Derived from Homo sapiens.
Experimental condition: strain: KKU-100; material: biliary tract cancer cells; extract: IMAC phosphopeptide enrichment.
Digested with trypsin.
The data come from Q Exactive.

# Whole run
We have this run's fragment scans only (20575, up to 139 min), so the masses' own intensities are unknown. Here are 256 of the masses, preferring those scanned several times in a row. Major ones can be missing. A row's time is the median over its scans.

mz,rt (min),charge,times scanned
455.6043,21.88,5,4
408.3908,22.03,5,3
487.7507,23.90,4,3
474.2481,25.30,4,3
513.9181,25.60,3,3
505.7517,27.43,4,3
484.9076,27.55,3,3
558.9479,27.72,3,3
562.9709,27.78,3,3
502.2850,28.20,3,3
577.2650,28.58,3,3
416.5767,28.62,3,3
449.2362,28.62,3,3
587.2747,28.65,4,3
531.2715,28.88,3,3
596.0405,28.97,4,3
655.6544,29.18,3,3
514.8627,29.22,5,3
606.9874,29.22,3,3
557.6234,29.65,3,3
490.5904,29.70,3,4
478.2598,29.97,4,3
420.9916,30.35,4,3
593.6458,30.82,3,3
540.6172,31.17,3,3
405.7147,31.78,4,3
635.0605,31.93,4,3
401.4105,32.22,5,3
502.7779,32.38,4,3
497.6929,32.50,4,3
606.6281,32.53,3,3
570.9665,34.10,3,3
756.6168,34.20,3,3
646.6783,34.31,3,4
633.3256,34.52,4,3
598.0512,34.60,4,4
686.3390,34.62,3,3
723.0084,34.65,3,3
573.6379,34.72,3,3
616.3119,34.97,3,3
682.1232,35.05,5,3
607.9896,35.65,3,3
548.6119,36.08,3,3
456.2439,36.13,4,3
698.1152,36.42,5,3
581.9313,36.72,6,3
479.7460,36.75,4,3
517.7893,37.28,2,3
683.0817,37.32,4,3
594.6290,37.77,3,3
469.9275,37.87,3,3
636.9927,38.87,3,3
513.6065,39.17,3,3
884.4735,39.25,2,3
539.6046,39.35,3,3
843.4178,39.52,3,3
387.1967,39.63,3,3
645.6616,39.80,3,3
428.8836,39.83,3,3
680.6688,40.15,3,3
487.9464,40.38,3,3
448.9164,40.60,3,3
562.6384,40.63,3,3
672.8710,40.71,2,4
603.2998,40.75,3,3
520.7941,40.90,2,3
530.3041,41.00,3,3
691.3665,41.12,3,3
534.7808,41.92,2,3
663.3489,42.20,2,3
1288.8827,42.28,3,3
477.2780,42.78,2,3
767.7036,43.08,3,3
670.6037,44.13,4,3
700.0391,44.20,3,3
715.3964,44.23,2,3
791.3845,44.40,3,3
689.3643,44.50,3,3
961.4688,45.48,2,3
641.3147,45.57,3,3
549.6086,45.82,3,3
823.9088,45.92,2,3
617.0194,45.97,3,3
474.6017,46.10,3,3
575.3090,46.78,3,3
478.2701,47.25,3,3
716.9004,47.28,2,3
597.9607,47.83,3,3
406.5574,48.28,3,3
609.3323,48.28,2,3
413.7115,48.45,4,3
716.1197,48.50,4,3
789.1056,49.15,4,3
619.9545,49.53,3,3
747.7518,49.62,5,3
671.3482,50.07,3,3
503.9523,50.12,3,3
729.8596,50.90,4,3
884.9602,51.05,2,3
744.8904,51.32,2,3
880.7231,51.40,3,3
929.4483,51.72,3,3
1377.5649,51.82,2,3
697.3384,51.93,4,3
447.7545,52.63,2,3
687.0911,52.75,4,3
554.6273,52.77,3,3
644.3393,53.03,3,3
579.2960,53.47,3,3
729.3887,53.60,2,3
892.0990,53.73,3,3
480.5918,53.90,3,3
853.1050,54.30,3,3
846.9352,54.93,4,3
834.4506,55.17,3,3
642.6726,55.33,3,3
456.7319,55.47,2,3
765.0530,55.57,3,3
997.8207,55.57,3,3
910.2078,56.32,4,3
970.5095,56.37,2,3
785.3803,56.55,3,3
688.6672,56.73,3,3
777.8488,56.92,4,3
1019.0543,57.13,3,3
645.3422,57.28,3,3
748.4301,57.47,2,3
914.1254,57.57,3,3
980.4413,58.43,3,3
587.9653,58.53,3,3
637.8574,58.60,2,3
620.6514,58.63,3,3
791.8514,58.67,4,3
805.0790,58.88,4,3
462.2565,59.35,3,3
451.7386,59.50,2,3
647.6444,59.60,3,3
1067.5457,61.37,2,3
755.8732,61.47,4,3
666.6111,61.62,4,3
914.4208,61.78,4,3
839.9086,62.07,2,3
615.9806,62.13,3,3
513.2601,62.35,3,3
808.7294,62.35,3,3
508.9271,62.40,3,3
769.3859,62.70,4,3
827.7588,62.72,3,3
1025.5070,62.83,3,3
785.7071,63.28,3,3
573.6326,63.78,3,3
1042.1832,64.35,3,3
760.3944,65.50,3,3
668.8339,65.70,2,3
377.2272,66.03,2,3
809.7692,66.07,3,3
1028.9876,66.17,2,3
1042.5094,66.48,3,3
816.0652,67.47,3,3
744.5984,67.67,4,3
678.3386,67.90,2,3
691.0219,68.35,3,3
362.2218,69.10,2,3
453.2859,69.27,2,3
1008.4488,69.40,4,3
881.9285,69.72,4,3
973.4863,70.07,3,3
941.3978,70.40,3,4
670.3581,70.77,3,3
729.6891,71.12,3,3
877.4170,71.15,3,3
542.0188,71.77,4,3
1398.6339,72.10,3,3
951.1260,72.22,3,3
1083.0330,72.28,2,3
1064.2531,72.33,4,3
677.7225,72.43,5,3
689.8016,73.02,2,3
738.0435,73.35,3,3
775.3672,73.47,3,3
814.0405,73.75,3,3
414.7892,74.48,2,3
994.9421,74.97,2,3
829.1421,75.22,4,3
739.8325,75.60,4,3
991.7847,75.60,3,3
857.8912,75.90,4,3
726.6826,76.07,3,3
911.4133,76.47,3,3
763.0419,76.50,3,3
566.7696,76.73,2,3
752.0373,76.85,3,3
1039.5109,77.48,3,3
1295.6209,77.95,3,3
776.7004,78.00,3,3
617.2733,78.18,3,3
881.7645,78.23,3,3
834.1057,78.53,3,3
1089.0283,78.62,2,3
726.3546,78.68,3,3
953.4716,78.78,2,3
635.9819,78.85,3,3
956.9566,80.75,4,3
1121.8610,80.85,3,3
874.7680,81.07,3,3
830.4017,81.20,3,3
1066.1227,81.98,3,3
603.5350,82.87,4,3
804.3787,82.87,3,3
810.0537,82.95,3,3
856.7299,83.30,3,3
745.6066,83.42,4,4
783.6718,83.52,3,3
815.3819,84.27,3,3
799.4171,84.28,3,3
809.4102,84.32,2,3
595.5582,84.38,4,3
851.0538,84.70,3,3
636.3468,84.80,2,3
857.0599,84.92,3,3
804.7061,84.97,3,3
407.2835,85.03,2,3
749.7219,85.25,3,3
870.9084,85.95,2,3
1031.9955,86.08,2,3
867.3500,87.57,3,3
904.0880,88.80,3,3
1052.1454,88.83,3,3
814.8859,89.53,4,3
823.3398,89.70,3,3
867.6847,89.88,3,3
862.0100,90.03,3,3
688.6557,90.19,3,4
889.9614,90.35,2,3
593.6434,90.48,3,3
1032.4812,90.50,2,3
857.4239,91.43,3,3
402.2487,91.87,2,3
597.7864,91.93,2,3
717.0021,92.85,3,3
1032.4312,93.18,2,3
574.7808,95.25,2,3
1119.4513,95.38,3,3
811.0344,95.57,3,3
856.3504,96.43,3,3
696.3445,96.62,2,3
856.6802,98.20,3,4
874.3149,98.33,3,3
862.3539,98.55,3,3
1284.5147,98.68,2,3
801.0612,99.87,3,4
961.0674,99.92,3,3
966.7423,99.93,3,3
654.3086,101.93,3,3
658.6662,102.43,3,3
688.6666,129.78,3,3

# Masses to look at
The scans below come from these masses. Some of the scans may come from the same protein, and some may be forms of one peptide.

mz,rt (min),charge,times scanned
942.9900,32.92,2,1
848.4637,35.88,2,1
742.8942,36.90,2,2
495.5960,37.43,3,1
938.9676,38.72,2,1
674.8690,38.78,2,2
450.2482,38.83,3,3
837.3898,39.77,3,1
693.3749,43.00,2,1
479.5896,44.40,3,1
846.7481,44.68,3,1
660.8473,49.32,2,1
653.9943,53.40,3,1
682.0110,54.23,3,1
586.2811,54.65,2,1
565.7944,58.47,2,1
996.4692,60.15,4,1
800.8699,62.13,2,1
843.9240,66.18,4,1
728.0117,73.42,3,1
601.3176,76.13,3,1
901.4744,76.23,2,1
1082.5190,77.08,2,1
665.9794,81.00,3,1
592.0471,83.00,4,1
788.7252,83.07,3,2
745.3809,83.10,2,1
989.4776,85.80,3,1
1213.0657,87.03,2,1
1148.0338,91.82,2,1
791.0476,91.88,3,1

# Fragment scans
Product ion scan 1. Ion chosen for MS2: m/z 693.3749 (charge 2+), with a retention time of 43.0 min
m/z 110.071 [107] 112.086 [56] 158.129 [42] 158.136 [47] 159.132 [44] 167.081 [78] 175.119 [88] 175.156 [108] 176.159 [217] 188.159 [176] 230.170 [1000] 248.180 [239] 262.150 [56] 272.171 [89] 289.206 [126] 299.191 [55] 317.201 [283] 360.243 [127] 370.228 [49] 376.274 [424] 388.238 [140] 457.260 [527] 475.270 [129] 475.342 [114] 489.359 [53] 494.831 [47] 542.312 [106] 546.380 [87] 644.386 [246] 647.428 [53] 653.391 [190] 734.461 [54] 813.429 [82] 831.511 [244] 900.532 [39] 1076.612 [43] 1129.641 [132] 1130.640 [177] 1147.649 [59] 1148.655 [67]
First choice: [TMT6plex]-SAS[Phospho]PSTAVK[TMT6plex] [0.98]
Ion assignments: 376.274 y1+ | 475.342 y2+ | 546.380 y3+ | 647.428 y4+ | 734.461 y5+ | 831.511 y6+ | 317.201 b1+ | 388.238 b2+ | 900.532 y7-H3PO4+ | 370.228 b2-H2O+ | 457.260 b3-H3PO4+ | 813.429 b7-H3PO4+ | 289.206 a1+ | 360.243 a2+ | 644.386 precursor-H3PO4++ | 230.170 tag ion

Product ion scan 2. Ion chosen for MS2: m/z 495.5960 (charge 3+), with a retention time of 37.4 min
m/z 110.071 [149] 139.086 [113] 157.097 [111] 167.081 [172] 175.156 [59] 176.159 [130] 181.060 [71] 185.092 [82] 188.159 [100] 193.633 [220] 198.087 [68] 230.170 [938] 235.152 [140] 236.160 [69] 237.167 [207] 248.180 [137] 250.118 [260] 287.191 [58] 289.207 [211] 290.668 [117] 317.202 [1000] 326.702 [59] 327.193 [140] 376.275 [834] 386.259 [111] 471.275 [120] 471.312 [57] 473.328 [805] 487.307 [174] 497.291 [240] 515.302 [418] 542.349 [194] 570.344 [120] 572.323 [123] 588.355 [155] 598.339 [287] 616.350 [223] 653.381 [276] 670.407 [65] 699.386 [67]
First choice: [TMT6plex]-SPTTTQS[Phospho]PK[TMT6plex] [0.98]
Ion assignments: 376.275 y1+ | 473.328 y2+ | 237.167 y2++ | 317.202 b1+ | 515.302 b3+ | 616.350 b4+ | 542.349 y3-H3PO4+ | 670.407 y4-H3PO4+ | 497.291 b3-H2O+ | 598.339 b4-H2O+ | 699.386 b5-H2O+ | 289.207 a1+ | 386.259 a2+ | 487.307 a3+ | 588.355 a4+ | 230.170 tag ion

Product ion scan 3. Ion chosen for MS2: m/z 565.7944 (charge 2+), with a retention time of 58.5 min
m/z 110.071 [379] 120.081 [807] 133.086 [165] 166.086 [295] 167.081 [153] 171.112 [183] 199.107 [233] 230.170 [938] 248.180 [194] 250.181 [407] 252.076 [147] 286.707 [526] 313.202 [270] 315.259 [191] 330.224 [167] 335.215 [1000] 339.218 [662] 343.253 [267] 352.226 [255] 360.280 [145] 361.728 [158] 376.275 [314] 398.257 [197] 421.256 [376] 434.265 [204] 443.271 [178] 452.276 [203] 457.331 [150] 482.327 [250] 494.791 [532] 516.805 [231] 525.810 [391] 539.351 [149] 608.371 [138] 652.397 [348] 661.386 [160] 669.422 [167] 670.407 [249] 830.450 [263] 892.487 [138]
First choice: [TMT6plex]-LT[Phospho]ADVFR [0.90]
Ion assignments: 421.256 y3+ | 343.253 b1+ | 315.259 a1+ | 516.805 precursor-H3PO4++ | 120.081 immonium F | 230.170 tag ion

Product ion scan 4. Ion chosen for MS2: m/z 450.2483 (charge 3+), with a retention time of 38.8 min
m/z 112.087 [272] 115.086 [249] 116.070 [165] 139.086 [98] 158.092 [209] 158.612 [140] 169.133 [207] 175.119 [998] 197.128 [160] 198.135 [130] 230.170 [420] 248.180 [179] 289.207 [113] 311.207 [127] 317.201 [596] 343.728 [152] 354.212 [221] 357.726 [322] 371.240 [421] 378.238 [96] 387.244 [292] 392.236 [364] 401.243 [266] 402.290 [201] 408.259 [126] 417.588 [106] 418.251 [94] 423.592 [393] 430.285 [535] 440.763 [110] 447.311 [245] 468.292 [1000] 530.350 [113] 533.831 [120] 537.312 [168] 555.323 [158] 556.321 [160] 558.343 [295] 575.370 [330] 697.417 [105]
First choice: [TMT6plex]-SLQRS[Phospho]PPVR [0.99]
Ion assignments: 175.119 y1+ | 371.240 y3+ | 468.292 y4+ | 317.201 b1+ | 430.285 b2+ | 558.343 b3+ | 357.726 b4++ | 158.092 y1-NH3+ | 354.212 y3-NH3+ | 537.312 y5-H3PO4+ | 697.417 b4-NH3+ | 392.236 b5-H3PO4++ | 440.763 b6-H3PO4++ | 289.207 a1+ | 402.290 a2+ | 530.350 a3+ | 417.588 precursor-H3PO4+++ | 169.133 PV-CO internal | 197.128 PV internal | 112.087 immonium R-NH3 | 230.170 tag ion

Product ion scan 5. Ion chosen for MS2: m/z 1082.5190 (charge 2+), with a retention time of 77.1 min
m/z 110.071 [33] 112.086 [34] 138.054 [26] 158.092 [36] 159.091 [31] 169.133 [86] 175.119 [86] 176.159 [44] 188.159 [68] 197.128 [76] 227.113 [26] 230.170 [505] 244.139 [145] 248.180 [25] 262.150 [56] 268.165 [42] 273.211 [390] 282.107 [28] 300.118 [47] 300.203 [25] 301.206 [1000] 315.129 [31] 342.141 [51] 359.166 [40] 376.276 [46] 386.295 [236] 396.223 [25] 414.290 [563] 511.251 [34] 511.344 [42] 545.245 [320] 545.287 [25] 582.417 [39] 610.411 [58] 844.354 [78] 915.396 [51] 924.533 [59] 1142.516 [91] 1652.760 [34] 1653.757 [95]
First choice: [TMT6plex]-AIPVAQDLNAPSDWDS[Phospho]R [0.99]
Ion assignments: 175.119 y1+ | 301.206 b1+ | 414.290 b2+ | 511.344 b3+ | 610.411 b4+ | 924.533 b7+ | 158.092 y1-NH3+ | 244.139 y2-H3PO4+ | 359.166 y3-H3PO4+ | 545.245 y4-H3PO4+ | 844.354 y7-H3PO4+ | 915.396 y8-H3PO4+ | 1142.516 y10-H3PO4+ | 1652.760 y15-H3PO4+ | 273.211 a1+ | 386.295 a2+ | 582.417 a4+ | 169.133 PV-CO internal | 197.128 PV internal | 268.165 PVA internal | 282.107 PSD-H2O internal | 300.118 PSD internal | 315.129 AQD internal | 396.223 PVAQ internal | 511.251 PVAQD internal | 112.086 immonium R-NH3 | 159.091 immonium W | 230.170 tag ion

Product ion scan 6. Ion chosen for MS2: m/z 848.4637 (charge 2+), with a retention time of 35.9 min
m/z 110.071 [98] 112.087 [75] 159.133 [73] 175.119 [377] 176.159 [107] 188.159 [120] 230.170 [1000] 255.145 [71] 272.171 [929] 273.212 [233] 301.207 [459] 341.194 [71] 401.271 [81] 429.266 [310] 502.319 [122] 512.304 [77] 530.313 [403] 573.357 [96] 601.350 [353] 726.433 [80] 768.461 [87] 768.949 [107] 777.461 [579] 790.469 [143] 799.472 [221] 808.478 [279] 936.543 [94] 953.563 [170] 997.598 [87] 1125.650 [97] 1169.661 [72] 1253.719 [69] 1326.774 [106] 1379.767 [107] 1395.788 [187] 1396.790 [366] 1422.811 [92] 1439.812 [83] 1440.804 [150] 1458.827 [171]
First choice: [TMT6plex]-AQTAPTK[TMT6plex]TS[Phospho]PR [0.95]
Ion assignments: 175.119 y1+ | 272.171 y2+ | 301.207 b1+ | 429.266 b2+ | 530.313 b3+ | 601.350 b4+ | 255.145 y2-NH3+ | 341.194 y3-H3PO4+ | 997.598 y7-H3PO4+ | 512.304 b3-H2O+ | 1326.774 b9-H3PO4+ | 273.212 a1+ | 401.271 a2+ | 502.319 a3+ | 573.357 a4+ | 799.472 precursor-H3PO4++ | 112.087 immonium R-NH3 | 230.170 tag ion

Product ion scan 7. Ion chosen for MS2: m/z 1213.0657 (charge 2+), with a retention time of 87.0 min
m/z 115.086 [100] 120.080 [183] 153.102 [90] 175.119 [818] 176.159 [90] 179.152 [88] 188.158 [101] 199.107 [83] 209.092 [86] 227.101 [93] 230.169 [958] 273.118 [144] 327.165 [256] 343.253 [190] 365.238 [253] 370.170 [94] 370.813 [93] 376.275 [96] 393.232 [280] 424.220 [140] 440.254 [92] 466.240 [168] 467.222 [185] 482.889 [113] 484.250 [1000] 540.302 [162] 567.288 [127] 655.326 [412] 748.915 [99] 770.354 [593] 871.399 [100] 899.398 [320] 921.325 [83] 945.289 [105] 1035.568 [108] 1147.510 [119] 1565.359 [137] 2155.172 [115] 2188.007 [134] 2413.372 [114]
First choice: [TMT6plex]-YFDDEFTAQSITIT[Phospho]PPDR [0.95]
Ion assignments: 175.119 y1+ | 484.250 y4+ | 393.232 b1+ | 540.302 b2+ | 655.326 b3+ | 770.354 b4+ | 899.398 b5+ | 1147.510 b7+ | 273.118 y2-NH3+ | 370.170 y3-NH3+ | 466.240 y4-H2O+ | 467.222 y4-NH3+ | 567.288 y5-H3PO4+ | 365.238 a1+ | 871.399 a5+ | 120.080 immonium F | 230.169 tag ion

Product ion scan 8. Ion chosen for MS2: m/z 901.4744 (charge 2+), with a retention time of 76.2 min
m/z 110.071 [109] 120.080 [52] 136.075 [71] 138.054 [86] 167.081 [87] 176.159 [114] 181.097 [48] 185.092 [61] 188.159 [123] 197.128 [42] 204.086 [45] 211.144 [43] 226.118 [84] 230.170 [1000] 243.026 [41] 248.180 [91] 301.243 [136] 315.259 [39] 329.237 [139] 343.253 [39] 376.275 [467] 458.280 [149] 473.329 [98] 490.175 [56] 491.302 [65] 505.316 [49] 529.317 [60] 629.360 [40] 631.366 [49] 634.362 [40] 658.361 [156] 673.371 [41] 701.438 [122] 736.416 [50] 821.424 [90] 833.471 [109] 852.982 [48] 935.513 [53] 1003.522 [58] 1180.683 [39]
First choice: [TMT6plex]-VEAEYLS[Phospho]PLDK[TMT6plex] [0.99]
Ion assignments: 376.275 y1+ | 491.302 y2+ | 701.438 y4+ | 329.237 b1+ | 458.280 b2+ | 529.317 b3+ | 658.361 b4+ | 821.424 b5+ | 1003.522 b7-H3PO4+ | 301.243 a1+ | 136.075 immonium Y | 230.170 tag ion

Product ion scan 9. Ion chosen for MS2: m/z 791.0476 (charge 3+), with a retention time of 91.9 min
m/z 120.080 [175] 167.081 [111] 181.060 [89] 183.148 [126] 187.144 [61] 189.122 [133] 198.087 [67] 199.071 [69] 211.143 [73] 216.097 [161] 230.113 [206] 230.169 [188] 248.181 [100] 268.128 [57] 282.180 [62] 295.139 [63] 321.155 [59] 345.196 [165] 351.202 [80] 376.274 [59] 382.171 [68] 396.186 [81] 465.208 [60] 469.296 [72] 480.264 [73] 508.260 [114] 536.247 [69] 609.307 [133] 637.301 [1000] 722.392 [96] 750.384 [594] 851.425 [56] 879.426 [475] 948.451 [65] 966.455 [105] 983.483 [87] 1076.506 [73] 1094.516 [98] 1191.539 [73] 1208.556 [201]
First choice: [TMT6plex]-DYEIESQNPLAS[Phospho]PTNTLLG [0.75]; [TMT6plex]-DYEIESQNPLASPTNT[Phospho]LLG [0.15]; [TMT6plex]-DYEIESQNPLASPT[Phospho]NTLLG [0.10]
Localization is not certain.
Ion assignments (first sequence): 189.122 y2+ | 345.196 b1+ | 508.260 b2+ | 637.301 b3+ | 750.384 b4+ | 879.426 b5+ | 966.455 b6+ | 1094.516 b7+ | 1208.556 b8+ | 948.451 b6-H2O+ | 1076.506 b7-H2O+ | 1191.539 b8-NH3+ | 480.264 a2+ | 609.307 a3+ | 722.392 a4+ | 851.425 a5+ | 183.148 PL-CO internal | 198.087 SQ-H2O internal | 211.143 PL internal | 216.097 SQ internal | 282.180 PLA internal | 230.169 tag ion

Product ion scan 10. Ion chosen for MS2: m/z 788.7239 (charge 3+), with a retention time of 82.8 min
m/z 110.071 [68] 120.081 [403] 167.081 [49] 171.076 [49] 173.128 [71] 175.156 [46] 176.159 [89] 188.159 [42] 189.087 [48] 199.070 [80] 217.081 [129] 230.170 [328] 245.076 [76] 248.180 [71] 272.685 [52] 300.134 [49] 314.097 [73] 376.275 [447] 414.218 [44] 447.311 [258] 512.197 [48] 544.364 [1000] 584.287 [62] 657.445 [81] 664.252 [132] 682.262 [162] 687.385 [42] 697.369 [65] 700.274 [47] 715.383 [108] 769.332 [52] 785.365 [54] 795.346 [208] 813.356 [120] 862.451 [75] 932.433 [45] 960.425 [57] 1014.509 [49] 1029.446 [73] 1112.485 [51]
First choice: [TMT6plex]-S[Phospho]DSTLFSTVDTDEIPAK[TMT6plex] [0.85]; [TMT6plex]-SDS[Phospho]TLFSTVDTDEIPAK[TMT6plex] [0.15]
Localization is not certain.
Ion assignments (first sequence): 376.275 y1+ | 447.311 y2+ | 544.364 y3+ | 272.685 y3++ | 657.445 y4+ | 512.197 b2+ | 700.274 b4+ | 813.356 b5+ | 960.425 b6+ | 414.218 b2-H3PO4+ | 682.262 b4-H2O+ | 715.383 b5-H3PO4+ | 795.346 b5-H2O+ | 862.451 b6-H3PO4+ | 1029.446 b7-H2O+ | 785.365 a5+ | 932.433 a6+ | 171.076 ST-H2O internal | 189.087 ST internal | 199.070 DT-H2O internal | 217.081 DT internal | 245.076 DE internal | 120.081 immonium F | 230.170 tag ion

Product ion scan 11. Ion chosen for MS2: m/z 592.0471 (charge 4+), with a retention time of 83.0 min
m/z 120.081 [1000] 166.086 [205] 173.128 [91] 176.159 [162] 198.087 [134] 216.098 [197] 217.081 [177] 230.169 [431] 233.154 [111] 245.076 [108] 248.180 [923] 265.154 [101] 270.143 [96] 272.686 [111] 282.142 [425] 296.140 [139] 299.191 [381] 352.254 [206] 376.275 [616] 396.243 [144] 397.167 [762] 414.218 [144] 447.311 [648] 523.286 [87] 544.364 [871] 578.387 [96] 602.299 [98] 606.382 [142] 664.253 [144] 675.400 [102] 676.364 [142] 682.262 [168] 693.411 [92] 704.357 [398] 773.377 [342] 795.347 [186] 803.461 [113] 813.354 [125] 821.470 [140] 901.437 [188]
First choice: [TMT6plex]-S[Phospho]DSTLFSTVDTDEIPAK[TMT6plex] as its M+1 isotope [0.80]; [TMT6plex]-SDS[Phospho]TLFSTVDTDEIPAK[TMT6plex] as its M+1 isotope [0.05]
Localization is not certain.
Ion assignments (first sequence): 376.275 y1+ | 447.311 y2+ | 544.364 y3+ | 272.686 y3++ | 397.167 b1+ | 813.354 b5+ | 414.218 b2-H3PO4+ | 602.299 b4-H3PO4+ | 682.262 b4-H2O+ | 795.347 b5-H2O+ | 217.081 DT internal | 245.076 DE internal | 120.081 immonium F | 230.169 tag ion

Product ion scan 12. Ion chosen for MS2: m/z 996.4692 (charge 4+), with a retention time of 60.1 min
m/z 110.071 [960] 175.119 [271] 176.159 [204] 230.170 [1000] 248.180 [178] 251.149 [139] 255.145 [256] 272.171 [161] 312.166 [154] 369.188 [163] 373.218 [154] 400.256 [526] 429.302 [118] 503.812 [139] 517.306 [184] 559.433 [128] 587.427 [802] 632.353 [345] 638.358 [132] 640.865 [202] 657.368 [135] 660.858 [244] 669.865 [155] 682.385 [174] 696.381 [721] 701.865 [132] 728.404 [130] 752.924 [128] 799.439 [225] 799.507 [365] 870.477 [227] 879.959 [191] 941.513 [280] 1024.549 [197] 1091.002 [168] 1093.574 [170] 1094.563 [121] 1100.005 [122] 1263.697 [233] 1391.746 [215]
First choice: [TMT6plex]-K[TMT6plex]PDAYTEQLHNEEENEDARS[Phospho]M[Oxidation]AAAAASLGGPR [0.90]
Ion assignments: 175.119 y1+ | 272.171 y2+ | 657.368 y7+ | 728.404 y8+ | 799.439 y9+ | 870.477 y10+ | 941.513 y11+ | 587.427 b1+ | 799.507 b3+ | 400.256 b3++ | 517.306 b5++ | 1263.697 b7+ | 632.353 b7++ | 1391.746 b8+ | 696.381 b8++ | 752.924 b9++ | 255.145 y2-NH3+ | 312.166 y3-NH3+ | 369.188 y4-NH3+ | 1024.549 y12-CH4SO+ | 559.433 a1+ | 251.149 LH internal | 110.071 immonium H | 230.170 tag ion

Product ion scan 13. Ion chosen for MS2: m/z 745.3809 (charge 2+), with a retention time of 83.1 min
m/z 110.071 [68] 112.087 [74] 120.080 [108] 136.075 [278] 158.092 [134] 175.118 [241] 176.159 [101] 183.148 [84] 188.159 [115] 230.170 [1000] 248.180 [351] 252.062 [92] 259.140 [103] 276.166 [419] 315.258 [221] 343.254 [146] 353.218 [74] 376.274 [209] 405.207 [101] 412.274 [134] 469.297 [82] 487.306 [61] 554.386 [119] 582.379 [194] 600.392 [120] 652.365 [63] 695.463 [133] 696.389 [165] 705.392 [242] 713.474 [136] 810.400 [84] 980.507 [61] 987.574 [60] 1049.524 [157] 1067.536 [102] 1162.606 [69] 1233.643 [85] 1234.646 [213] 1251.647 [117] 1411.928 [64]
First choice: [TMT6plex]-IS[Phospho]GLIYEETR [0.99]
Ion assignments: 175.118 y1+ | 276.166 y2+ | 405.207 y3+ | 810.400 y6+ | 980.507 y8+ | 343.254 b1+ | 158.092 y1-NH3+ | 259.140 y2-NH3+ | 1049.524 y9-H3PO4+ | 412.274 b2-H3PO4+ | 469.297 b3-H3PO4+ | 582.379 b4-H3PO4+ | 695.463 b5-H3PO4+ | 987.574 b7-H3PO4+ | 1067.536 b7-H2O+ | 315.258 a1+ | 696.389 precursor-H3PO4++ | 112.087 immonium R-NH3 | 136.075 immonium Y | 230.170 tag ion

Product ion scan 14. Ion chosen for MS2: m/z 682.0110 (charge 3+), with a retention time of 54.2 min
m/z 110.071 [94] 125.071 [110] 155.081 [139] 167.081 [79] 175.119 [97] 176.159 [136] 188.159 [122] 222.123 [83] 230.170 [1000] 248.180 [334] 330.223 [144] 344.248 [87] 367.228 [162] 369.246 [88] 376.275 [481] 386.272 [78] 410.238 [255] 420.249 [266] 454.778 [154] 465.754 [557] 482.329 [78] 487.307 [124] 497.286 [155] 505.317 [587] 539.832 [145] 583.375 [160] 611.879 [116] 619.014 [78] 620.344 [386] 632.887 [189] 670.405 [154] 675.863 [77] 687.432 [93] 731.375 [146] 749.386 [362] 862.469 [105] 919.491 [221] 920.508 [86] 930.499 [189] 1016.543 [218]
First choice: [TMT6plex]-RLTSC[Carbamidomethyl]T[Phospho]PGLEDEK[TMT6plex] [0.98]
Ion assignments: 376.275 y1+ | 505.317 y2+ | 620.344 y3+ | 749.386 y4+ | 862.469 y5+ | 919.491 y6+ | 1016.543 y7+ | 386.272 b1+ | 687.432 b4+ | 487.307 y2-H2O+ | 731.375 y4-H2O+ | 482.329 b2-NH3+ | 583.375 b3-NH3+ | 670.405 b4-NH3+ | 930.499 b6-H3PO4+ | 465.754 b6-H3PO4++ | 155.081 PG internal | 230.170 tag ion

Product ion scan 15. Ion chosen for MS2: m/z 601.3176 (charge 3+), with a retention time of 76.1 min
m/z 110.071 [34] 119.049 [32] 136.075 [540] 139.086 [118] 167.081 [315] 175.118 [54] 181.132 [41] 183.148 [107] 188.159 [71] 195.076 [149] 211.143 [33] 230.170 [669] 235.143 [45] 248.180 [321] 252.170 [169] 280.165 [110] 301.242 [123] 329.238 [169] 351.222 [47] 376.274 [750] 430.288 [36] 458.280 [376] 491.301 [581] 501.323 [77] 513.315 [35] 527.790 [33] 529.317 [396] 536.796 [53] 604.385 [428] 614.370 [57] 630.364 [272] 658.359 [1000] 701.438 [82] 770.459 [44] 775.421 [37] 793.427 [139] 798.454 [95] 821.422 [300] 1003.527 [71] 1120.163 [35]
The same neutral mass as scan 8, in a different charge state and at about the same time. Recurring here: scan 8's b1+, b2+, b3+, b4+, b5+, y1+, y2+ and y4+.
First choice: [TMT6plex]-VEAEYLS[Phospho]PLDK[TMT6plex] [0.99]
Ion assignments: 376.274 y1+ | 491.301 y2+ | 604.385 y3+ | 701.438 y4+ | 351.222 y4++ | 329.238 b1+ | 458.280 b2+ | 529.317 b3+ | 658.359 b4+ | 821.422 b5+ | 770.459 y5-H3PO4+ | 1003.527 b7-H3PO4+ | 301.242 a1+ | 430.288 a2+ | 501.323 a3+ | 630.364 a4+ | 793.427 a5+ | 183.148 PL-CO internal | 211.143 PL internal | 136.075 immonium Y | 230.170 tag ion

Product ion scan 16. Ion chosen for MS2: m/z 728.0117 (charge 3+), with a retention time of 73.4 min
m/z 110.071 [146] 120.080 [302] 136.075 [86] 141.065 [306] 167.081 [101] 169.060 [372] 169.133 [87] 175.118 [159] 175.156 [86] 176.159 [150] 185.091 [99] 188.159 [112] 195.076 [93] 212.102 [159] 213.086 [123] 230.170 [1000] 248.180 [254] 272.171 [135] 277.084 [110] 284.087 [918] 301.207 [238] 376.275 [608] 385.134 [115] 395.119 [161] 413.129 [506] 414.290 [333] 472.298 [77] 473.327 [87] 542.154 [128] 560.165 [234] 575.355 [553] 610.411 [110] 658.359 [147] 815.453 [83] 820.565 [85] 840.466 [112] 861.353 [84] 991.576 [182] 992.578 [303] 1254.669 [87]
First choice: [Acetyl]-S[Phospho]GDEM[Oxidation]IFDPTMSK[TMT6plex]K[TMT6plex] [0.99]
Ion assignments: 376.275 y1+ | 820.565 y3+ | 575.355 y6++ | 169.060 b2-H3PO4+ | 284.087 b3-H3PO4+ | 413.129 b4-H3PO4+ | 560.165 b5-H3PO4+ | 120.080 immonium F | 230.170 tag ion

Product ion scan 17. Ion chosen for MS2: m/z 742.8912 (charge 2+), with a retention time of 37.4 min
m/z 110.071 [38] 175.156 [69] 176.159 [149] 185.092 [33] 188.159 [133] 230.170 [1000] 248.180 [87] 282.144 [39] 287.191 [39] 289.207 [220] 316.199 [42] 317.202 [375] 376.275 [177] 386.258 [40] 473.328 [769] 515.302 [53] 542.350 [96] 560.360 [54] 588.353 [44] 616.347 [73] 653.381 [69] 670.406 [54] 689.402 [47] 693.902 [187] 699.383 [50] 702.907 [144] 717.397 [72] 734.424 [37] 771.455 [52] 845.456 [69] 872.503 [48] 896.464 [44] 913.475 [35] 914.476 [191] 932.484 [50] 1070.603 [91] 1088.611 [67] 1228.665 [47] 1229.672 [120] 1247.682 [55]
The same neutral mass as scan 2, in a different charge state and at about the same time. Recurring here: that scan's b1+, b3+, b4+, y1+ and y2+.
First choice: [TMT6plex]-SPTTTQS[Phospho]PK[TMT6plex] [0.99]
Ion assignments: 376.275 y1+ | 473.328 y2+ | 317.202 b1+ | 515.302 b3+ | 616.347 b4+ | 717.397 b5+ | 845.456 b6+ | 542.350 y3-H3PO4+ | 670.406 y4-H3PO4+ | 771.455 y5-H3PO4+ | 872.503 y6-H3PO4+ | 1070.603 y8-H3PO4+ | 699.383 b5-H2O+ | 914.476 b7-H3PO4+ | 289.207 a1+ | 386.258 a2+ | 588.353 a4+ | 689.402 a5+ | 693.902 precursor-H3PO4++ | 230.170 tag ion

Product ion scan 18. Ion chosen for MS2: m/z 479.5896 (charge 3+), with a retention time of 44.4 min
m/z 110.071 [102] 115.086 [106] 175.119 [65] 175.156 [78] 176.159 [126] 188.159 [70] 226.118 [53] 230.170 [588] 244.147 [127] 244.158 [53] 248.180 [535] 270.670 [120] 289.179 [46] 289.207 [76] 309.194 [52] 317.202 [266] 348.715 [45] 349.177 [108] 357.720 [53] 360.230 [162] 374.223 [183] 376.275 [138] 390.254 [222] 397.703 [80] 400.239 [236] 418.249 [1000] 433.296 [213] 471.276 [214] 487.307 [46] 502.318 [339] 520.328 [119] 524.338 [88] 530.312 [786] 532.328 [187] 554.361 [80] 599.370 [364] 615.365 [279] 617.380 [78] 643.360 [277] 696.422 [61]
First choice: [TMT6plex]-STPQPPS[Phospho]GK[TMT6plex] [0.99]
Ion assignments: 376.275 y1+ | 433.296 y2+ | 349.177 y4++ | 397.703 y5++ | 317.202 b1+ | 418.249 b2+ | 643.360 b4+ | 502.318 y3-H3PO4+ | 599.370 y4-H3PO4+ | 696.422 y5-H3PO4+ | 348.715 y5-H3PO4++ | 400.239 b2-H2O+ | 289.207 a1+ | 390.254 a2+ | 487.307 a3+ | 615.365 a4+ | 226.118 PQ internal | 230.170 tag ion

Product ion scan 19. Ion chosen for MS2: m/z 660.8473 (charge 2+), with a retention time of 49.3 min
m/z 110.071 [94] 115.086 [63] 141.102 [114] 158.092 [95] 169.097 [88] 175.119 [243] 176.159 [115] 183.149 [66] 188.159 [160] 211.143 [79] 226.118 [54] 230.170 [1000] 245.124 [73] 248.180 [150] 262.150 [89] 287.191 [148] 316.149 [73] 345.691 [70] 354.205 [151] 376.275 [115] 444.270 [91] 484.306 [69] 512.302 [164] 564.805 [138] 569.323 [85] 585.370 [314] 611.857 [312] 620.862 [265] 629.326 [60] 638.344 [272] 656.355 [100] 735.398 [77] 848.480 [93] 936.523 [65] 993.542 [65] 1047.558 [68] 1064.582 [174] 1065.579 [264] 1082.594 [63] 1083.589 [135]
First choice: [TMT6plex]-GPQGS[Phospho]PLLSR [0.99]
Ion assignments: 175.119 y1+ | 262.150 y2+ | 585.370 y5+ | 287.191 b1+ | 512.302 b3+ | 569.323 b4+ | 158.092 y1-NH3+ | 245.124 y2-NH3+ | 936.523 y9-H3PO4+ | 638.344 b5-H3PO4+ | 735.398 b6-H3PO4+ | 848.480 b7-H3PO4+ | 484.306 a3+ | 611.857 precursor-H3PO4++ | 230.170 tag ion

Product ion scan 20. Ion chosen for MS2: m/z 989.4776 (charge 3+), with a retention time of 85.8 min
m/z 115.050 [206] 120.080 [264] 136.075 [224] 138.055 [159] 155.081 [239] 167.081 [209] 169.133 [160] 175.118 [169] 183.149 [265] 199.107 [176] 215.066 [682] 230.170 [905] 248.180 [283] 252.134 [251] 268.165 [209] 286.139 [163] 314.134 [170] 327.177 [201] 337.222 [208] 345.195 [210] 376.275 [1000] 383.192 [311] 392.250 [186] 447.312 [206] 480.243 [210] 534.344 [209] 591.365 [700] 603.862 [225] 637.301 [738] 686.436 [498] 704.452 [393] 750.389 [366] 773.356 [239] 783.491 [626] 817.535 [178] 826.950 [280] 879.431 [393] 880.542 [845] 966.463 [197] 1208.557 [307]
First choice: [TMT6plex]-DYEIESQNPLAS[Phospho]PT[Phospho]NTLLGSAK[TMT6plex] [0.45]; [TMT6plex]-DYEIESQNPLAS[Phospho]PTNT[Phospho]LLGSAK[TMT6plex] [0.40]; [TMT6plex]-DYEIESQNPLASPT[Phospho]NT[Phospho]LLGSAK[TMT6plex] [0.10]
Localization is not certain.
Ion assignments (first sequence): 376.275 y1+ | 447.312 y2+ | 534.344 y3+ | 591.365 y4+ | 704.452 y5+ | 817.535 y6+ | 345.195 b1+ | 637.301 b3+ | 750.389 b4+ | 879.431 b5+ | 966.463 b6+ | 1208.557 b8+ | 686.436 y5-H2O+ | 136.075 immonium Y | 230.170 tag ion

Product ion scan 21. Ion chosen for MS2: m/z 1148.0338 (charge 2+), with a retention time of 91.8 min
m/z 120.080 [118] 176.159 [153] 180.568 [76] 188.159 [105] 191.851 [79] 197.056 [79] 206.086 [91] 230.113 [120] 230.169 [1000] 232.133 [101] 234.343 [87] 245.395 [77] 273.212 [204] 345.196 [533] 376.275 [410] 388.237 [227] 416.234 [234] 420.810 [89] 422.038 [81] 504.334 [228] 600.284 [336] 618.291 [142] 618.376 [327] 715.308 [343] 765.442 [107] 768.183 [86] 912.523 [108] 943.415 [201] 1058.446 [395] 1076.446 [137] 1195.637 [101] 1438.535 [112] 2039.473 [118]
First choice: [TMT6plex]-DAS[Phospho]DDLDDLNFFNQK[TMT6plex] [0.99]
Ion assignments: 376.275 y1+ | 504.334 y2+ | 618.376 y3+ | 765.442 y4+ | 345.196 b1+ | 416.234 b2+ | 600.284 b4-H3PO4+ | 715.308 b5-H3PO4+ | 943.415 b7-H3PO4+ | 1058.446 b8-H3PO4+ | 388.237 a2+ | 120.080 immonium F | 230.169 tag ion

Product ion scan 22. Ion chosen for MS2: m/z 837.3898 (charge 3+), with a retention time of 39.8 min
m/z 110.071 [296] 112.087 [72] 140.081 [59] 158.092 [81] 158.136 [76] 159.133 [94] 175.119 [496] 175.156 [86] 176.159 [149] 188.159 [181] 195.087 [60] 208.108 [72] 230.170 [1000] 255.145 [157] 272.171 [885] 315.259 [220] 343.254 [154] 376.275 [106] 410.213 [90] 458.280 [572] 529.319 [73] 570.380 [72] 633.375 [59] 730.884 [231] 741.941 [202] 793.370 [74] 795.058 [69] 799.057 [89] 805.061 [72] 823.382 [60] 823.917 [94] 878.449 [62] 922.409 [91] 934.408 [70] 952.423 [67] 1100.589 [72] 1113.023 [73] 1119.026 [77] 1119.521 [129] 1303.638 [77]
First choice: [TMT6plex]-IDASK[TMT6plex]NEEDEGHSNSS[Phospho]PR [0.70]; [TMT6plex]-IDASK[TMT6plex]NEEDEGHS[Phospho]NSSPR [0.15]; [TMT6plex]-IDASK[TMT6plex]NEEDEGHSNS[Phospho]SPR [0.05]
Localization is not certain.
Ion assignments (first sequence): 175.119 y1+ | 272.171 y2+ | 343.254 b1+ | 458.280 b2+ | 529.319 b3+ | 730.884 b9++ | 823.917 b11++ | 158.092 y1-NH3+ | 255.145 y2-NH3+ | 823.382 y8-H3PO4+ | 952.423 y9-H3PO4+ | 315.259 a1+ | 195.087 GH internal | 110.071 immonium H | 112.087 immonium R-NH3 | 230.170 tag ion

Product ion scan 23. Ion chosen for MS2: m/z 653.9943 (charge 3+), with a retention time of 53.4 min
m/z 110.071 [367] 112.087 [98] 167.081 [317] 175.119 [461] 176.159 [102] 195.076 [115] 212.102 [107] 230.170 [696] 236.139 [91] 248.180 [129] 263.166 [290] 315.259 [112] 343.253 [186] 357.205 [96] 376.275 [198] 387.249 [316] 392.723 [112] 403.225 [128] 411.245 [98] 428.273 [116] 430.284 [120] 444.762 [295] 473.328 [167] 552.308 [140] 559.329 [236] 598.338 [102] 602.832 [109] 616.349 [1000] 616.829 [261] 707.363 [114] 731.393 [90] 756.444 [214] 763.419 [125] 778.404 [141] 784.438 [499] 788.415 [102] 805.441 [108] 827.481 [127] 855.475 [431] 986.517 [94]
First choice: [TMT6plex]-LSEGPAAMAGPGS[Phospho]PPRR [0.99]
Ion assignments: 175.119 y1+ | 428.273 y3+ | 263.166 y4++ | 343.253 b1+ | 430.284 b2+ | 559.329 b3+ | 616.349 b4+ | 784.438 b6+ | 855.475 b7+ | 986.517 b8+ | 411.245 y3-NH3+ | 805.441 y8-H3PO4+ | 403.225 y8-H3PO4++ | 598.338 b4-H2O+ | 315.259 a1+ | 756.444 a6+ | 827.481 a7+ | 212.102 GPG internal | 112.087 immonium R-NH3 | 230.170 tag ion

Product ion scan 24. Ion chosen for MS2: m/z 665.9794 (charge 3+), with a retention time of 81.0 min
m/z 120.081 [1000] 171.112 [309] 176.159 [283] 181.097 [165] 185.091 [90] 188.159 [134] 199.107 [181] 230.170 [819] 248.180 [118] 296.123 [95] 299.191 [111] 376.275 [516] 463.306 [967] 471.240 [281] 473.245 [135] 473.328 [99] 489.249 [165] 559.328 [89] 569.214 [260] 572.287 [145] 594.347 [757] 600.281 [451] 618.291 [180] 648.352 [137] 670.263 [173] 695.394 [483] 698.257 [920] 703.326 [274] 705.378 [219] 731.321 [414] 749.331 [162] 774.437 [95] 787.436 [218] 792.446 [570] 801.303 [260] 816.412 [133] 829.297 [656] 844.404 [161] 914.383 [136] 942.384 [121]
First choice: [TMT6plex]-S[Phospho]GDEMIFDPTMSK[TMT6plex] [0.99]
Ion assignments: 376.275 y1+ | 463.306 y2+ | 594.347 y3+ | 695.394 y4+ | 792.446 y5+ | 569.214 b3+ | 698.257 b4+ | 829.297 b5+ | 942.384 b6+ | 774.437 y5-H2O+ | 471.240 b3-H3PO4+ | 600.281 b4-H3PO4+ | 731.321 b5-H3PO4+ | 844.404 b6-H3PO4+ | 670.263 a4+ | 801.303 a5+ | 914.383 a6+ | 171.112 PT-CO internal | 181.097 PT-H2O internal | 199.107 PT internal | 120.081 immonium F | 230.170 tag ion

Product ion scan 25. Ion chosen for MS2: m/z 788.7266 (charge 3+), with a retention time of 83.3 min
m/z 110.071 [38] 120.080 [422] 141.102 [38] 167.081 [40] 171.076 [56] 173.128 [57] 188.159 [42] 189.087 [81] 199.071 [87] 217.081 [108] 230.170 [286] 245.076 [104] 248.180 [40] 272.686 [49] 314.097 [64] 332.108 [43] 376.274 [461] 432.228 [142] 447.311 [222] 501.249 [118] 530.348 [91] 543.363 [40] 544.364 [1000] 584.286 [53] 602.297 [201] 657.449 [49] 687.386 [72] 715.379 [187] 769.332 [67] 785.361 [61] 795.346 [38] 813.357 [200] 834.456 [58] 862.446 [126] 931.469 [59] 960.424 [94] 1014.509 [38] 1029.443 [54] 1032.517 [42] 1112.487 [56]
The same precursor as scan 10. A modification may sit on another residue here, which would move the fragments between the two sites. Recurring here: scan 10's b5+, b6+, y1+, y2+, y3+, y3++ and y4+.
First choice: [TMT6plex]-SDS[Phospho]TLFSTVDTDEIPAK[TMT6plex] [0.90]; [TMT6plex]-SDST[Phospho]LFSTVDTDEIPAK[TMT6plex] [0.10]
Localization is not certain.
Ion assignments (first sequence): 376.274 y1+ | 447.311 y2+ | 544.364 y3+ | 272.686 y3++ | 657.449 y4+ | 432.228 b2+ | 813.357 b5+ | 960.424 b6+ | 501.249 b3-H3PO4+ | 602.297 b4-H3PO4+ | 715.379 b5-H3PO4+ | 795.346 b5-H2O+ | 862.446 b6-H3PO4+ | 1029.443 b7-H2O+ | 785.361 a5+ | 171.076 ST-H2O internal | 189.087 ST internal | 199.071 DT-H2O internal | 217.081 DT internal | 245.076 DE internal | 314.097 DTD-H2O internal | 332.108 DTD internal | 120.080 immonium F | 230.170 tag ion

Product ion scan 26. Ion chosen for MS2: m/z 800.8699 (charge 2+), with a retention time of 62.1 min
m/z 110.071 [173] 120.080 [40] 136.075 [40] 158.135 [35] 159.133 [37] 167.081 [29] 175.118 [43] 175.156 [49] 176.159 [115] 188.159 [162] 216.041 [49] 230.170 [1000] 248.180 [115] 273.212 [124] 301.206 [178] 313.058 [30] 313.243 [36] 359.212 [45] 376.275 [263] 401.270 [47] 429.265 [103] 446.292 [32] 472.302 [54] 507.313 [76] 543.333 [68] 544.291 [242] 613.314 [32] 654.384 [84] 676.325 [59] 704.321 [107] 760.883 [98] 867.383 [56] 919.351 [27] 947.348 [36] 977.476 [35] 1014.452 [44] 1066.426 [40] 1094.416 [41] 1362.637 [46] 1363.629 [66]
First choice: [TMT6plex]-AQDC[Carbamidomethyl]Y[Phospho]FMK[TMT6plex] [0.99]
Ion assignments: 376.275 y1+ | 507.313 y2+ | 654.384 y3+ | 301.206 b1+ | 429.265 b2+ | 544.291 b3+ | 704.321 b4+ | 947.348 b5+ | 1094.416 b6+ | 273.212 a1+ | 401.270 a2+ | 676.325 a4+ | 919.351 a5+ | 1066.426 a6+ | 120.080 immonium F | 136.075 immonium Y | 216.041 immonium Y(ph) | 230.170 tag ion

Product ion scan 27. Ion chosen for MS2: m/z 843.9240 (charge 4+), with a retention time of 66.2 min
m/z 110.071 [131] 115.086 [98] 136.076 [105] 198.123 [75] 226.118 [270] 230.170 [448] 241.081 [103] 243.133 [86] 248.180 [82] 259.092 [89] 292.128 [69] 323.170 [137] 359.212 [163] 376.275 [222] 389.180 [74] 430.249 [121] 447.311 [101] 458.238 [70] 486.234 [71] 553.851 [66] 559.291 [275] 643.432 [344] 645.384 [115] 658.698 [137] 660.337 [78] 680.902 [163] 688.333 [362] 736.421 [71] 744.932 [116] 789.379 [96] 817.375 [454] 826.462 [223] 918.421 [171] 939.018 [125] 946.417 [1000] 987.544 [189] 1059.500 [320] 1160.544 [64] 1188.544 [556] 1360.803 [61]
First choice: [TMT6plex]-EAEEEELEIPPQYQAGGS[Phospho]GIHRPVAK[TMT6plex] [0.99]
Ion assignments: 376.275 y1+ | 447.311 y2+ | 643.432 y4+ | 553.851 y8++ | 359.212 b1+ | 430.249 b2+ | 559.291 b3+ | 688.333 b4+ | 817.375 b5+ | 946.417 b6+ | 1059.500 b7+ | 1188.544 b8+ | 645.384 y11-H3PO4++ | 1360.803 y12-H3PO4+ | 680.902 y12-H3PO4++ | 744.932 y13-H3PO4++ | 826.462 y14-H3PO4++ | 939.018 y16-H3PO4++ | 987.544 y17-H3PO4++ | 660.337 a4+ | 789.379 a5+ | 918.421 a6+ | 1160.544 a8+ | 198.123 PQ-CO internal | 226.118 PQ internal | 241.081 EE-H2O internal | 243.133 EL internal | 259.092 EE internal | 292.128 QY internal | 323.170 PPQ internal | 389.180 PQY internal | 486.234 PPQY internal | 110.071 immonium H | 136.076 immonium Y | 230.170 tag ion

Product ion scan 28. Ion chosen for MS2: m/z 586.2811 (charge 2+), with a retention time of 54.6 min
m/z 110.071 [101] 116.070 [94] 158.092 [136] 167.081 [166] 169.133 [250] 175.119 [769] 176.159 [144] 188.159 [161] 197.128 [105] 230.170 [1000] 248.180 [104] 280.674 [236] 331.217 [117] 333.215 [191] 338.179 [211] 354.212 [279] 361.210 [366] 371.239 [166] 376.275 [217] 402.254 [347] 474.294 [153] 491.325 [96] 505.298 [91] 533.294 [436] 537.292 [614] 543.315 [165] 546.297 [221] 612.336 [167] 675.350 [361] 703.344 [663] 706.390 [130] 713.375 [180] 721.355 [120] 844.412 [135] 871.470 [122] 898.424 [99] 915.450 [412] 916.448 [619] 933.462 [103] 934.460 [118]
First choice: [TMT6plex]-MLS[Phospho]C[Carbamidomethyl]PVR [0.99]
Ion assignments: 175.119 y1+ | 371.239 y3+ | 361.210 b1+ | 474.294 b2+ | 158.092 y1-NH3+ | 354.212 y3-NH3+ | 713.375 y6-H3PO4+ | 543.315 b3-H3PO4+ | 703.344 b4-H3PO4+ | 333.215 a1+ | 537.292 precursor-H3PO4++ | 230.170 tag ion

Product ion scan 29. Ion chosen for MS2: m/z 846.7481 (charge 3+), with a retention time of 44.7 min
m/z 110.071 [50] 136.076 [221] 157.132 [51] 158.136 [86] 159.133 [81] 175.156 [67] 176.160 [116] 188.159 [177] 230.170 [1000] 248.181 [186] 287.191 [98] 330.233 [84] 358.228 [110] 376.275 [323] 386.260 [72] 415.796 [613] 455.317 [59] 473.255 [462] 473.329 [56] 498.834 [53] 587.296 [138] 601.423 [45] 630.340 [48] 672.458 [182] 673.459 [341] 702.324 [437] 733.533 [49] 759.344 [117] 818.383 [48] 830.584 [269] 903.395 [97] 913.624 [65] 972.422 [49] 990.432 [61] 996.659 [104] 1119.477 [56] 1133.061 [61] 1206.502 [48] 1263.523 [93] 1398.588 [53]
First choice: [TMT6plex]-GADNDGSGSESGYTT[Phospho]PK[TMT6plex]K[TMT6plex] [0.90]
Ion assignments: 376.275 y1+ | 733.533 y2+ | 830.584 y3+ | 415.796 y3++ | 287.191 b1+ | 358.228 b2+ | 473.255 b3+ | 587.296 b4+ | 702.324 b5+ | 759.344 b6+ | 903.395 b8+ | 990.432 b9+ | 1119.477 b10+ | 1206.502 b11+ | 1263.523 b12+ | 913.624 y4-H3PO4+ | 972.422 b9-H2O+ | 330.233 a2+ | 455.317 PK[TMT6plex] internal | 136.076 immonium Y | 230.170 tag ion

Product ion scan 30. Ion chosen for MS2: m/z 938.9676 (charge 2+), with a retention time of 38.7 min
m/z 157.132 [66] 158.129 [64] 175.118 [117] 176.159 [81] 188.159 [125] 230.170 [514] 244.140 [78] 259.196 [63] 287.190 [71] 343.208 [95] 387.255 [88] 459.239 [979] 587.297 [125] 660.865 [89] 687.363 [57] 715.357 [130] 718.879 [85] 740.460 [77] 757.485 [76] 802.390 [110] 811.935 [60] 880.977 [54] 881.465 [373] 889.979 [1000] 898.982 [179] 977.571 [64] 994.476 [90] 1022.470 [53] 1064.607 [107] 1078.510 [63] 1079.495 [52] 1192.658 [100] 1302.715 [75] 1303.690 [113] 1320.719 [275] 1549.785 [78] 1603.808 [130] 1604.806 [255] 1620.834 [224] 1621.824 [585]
First choice: [TMT6plex]-GGDQQSGYGK[TMT6plex]VS[Phospho]R [0.99]
Ion assignments: 175.118 y1+ | 287.190 b1+ | 459.239 b3+ | 587.297 b4+ | 715.357 b5+ | 802.390 b6+ | 1022.470 b8+ | 1079.495 b9+ | 718.879 b10++ | 244.140 y2-H3PO4+ | 343.208 y3-H3PO4+ | 757.485 y5-H3PO4+ | 977.571 y7-H3PO4+ | 1064.607 y8-H3PO4+ | 1192.658 y9-H3PO4+ | 1320.719 y10-H3PO4+ | 660.865 y10-H3PO4++ | 259.196 a1+ | 687.363 a5+ | 994.476 a8+ | 889.979 precursor-H3PO4++ | 230.170 tag ion

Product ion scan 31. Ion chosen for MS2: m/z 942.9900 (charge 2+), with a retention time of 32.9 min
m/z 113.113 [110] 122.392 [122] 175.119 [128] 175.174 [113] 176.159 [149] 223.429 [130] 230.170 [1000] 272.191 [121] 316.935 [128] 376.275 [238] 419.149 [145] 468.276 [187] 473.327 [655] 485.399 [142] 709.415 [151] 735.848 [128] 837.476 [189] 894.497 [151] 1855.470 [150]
First choice: [TMT6plex]-HTLQQHQET[Phospho]PK[TMT6plex] [0.99]
Ion assignments: 376.275 y1+ | 473.327 y2+ | 468.276 b2+ | 709.415 b4+ | 837.476 b5+ | 230.170 tag ion

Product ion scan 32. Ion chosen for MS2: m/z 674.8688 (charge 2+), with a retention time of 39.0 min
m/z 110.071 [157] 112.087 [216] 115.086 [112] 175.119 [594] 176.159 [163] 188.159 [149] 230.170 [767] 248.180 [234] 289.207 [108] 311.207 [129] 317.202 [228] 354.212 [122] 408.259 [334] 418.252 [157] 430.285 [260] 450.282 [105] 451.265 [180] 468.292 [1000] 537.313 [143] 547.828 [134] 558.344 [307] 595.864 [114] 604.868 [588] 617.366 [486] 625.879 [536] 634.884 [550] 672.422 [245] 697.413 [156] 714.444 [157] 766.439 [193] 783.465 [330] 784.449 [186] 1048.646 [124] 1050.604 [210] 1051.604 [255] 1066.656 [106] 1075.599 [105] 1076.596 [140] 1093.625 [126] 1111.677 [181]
The same neutral mass as scan 4, at another charge and at about the same time. Shared peaks include that scan's b1+, b2+, b3+, y1+ and y4+.
First choice: [TMT6plex]-SLQRS[Phospho]PPVR [0.99]
Ion assignments: 175.119 y1+ | 468.292 y4+ | 317.202 b1+ | 430.285 b2+ | 558.344 b3+ | 714.444 b4+ | 354.212 y3-NH3+ | 450.282 y4-H2O+ | 451.265 y4-NH3+ | 537.313 y5-H3PO4+ | 697.413 b4-NH3+ | 783.465 b5-H3PO4+ | 289.207 a1+ | 625.879 precursor-H3PO4++ | 112.087 immonium R-NH3 | 230.170 tag ion

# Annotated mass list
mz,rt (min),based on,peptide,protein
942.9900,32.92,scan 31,[TMT6plex]-HTLQQHQET[Phospho]PK[TMT6plex],NUFIP2
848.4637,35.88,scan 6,[TMT6plex]-AQTAPTK[TMT6plex]TS[Phospho]PR,TRIP12
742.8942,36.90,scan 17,[TMT6plex]-SPTTTQS[Phospho]PK[TMT6plex],TRIP12
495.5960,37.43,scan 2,[TMT6plex]-SPTTTQS[Phospho]PK[TMT6plex],TRIP12
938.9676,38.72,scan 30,[TMT6plex]-GGDQQSGYGK[TMT6plex]VS[Phospho]R,a variant or close relative of HNRNPD
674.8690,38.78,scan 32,[TMT6plex]-SLQRS[Phospho]PPVR,RUSC2
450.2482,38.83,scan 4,[TMT6plex]-SLQRS[Phospho]PPVR,RUSC2
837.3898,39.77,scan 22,[TMT6plex]-IDASK[TMT6plex]NEEDEGHSNSS[Phospho]PR (site uncertain),HNRNPD
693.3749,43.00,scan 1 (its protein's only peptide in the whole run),[TMT6plex]-SAS[Phospho]PSTAVK[TMT6plex],SPATA18 (rests on one peptide)
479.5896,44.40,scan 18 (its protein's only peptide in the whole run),[TMT6plex]-STPQPPS[Phospho]GK[TMT6plex],GTF2F1 (rests on one peptide)
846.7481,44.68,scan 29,[TMT6plex]-GADNDGSGSESGYTT[Phospho]PK[TMT6plex]K[TMT6plex],NUFIP2
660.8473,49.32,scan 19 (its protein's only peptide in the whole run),[TMT6plex]-GPQGS[Phospho]PLLSR,CEP192 (rests on one peptide)
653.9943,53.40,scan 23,[TMT6plex]-LSEGPAAMAGPGS[Phospho]PPRR,RUSC2
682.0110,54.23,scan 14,[TMT6plex]-RLTSC[Carbamidomethyl]T[Phospho]PGLEDEK[TMT6plex],SYNE2
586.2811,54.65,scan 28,[TMT6plex]-MLS[Phospho]C[Carbamidomethyl]PVR,RUSC2
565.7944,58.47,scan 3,[TMT6plex]-LT[Phospho]ADVFR,-
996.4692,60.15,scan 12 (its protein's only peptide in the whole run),[TMT6plex]-K[TMT6plex]PDAYTEQLHNEEENEDARS[Phospho]M[Oxidation]AAAAASLGGPR,TMEM9 (rests on one peptide)
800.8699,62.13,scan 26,[TMT6plex]-AQDC[Carbamidomethyl]Y[Phospho]FMK[TMT6plex],RIPK2
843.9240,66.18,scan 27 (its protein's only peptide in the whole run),[TMT6plex]-EAEEEELEIPPQYQAGGS[Phospho]GIHRPVAK[TMT6plex],RRP12 (rests on one peptide)
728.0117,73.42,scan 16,[Acetyl]-S[Phospho]GDEM[Oxidation]IFDPTMSK[TMT6plex]K[TMT6plex],EIF2S2
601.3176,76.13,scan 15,[TMT6plex]-VEAEYLS[Phospho]PLDK[TMT6plex],ZNF217
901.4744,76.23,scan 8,[TMT6plex]-VEAEYLS[Phospho]PLDK[TMT6plex],ZNF217
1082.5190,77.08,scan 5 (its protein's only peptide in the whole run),[TMT6plex]-AIPVAQDLNAPSDWDS[Phospho]R,SPP1 (rests on one peptide)
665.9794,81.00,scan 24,[TMT6plex]-S[Phospho]GDEMIFDPTMSK[TMT6plex],EIF2S2
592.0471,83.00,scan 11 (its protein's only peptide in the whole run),[TMT6plex]-S[Phospho]DSTLFSTVDTDEIPAK[TMT6plex] as its M+1 isotope (site uncertain),SENP2 (rests on one peptide)
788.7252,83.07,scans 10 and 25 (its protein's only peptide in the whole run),[TMT6plex]-SDS[Phospho]TLFSTVDTDEIPAK[TMT6plex] (site uncertain),SENP2 (rests on one peptide)
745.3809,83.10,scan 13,[TMT6plex]-IS[Phospho]GLIYEETR,H4C1
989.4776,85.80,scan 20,[TMT6plex]-DYEIESQNPLAS[Phospho]PT[Phospho]NTLLGSAK[TMT6plex] (site uncertain),NUFIP2
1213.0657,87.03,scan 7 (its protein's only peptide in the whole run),[TMT6plex]-YFDDEFTAQSITIT[Phospho]PPDR,AKT2 (rests on one peptide)
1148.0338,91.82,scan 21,[TMT6plex]-DAS[Phospho]DDLDDLNFFNQK[TMT6plex],EIF2S2
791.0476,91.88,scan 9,[TMT6plex]-DYEIESQNPLAS[Phospho]PTNTLLG (site uncertain),NUFIP2

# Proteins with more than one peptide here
- Scans 2, 6 and 17: 2 peptides of E3 ubiquitin-protein ligase TRIP12 (TRIP12, Q14669). These scans cover residues 1030-1038 and 1419-1429 of its 1992 residues.
- Scans 4, 23, 28 and 32: 3 peptides of AP-4 complex accessory subunit RUSC2 (RUSC2, Q8N2Y8). These scans cover residues 502-510 and 517-540 of its 1516 residues.
- Scans 9, 20, 29 and 31: 4 peptides of FMR1-interacting protein NUFIP2 (NUFIP2, Q7Z417). These scans cover residues 79-89, 206-223 and 618-639 of its 695 residues.
- Scans 16, 21 and 24: 3 peptides of Eukaryotic translation initiation factor 2 subunit 2 (EIF2S2, P20042). These scans cover residues 2-15 and 65-79 of its 333 residues.
- Scans 22 and 30: 2 peptides of Heterogeneous nuclear ribonucleoprotein D0 (HNRNPD, Q14103) or of its close relatives.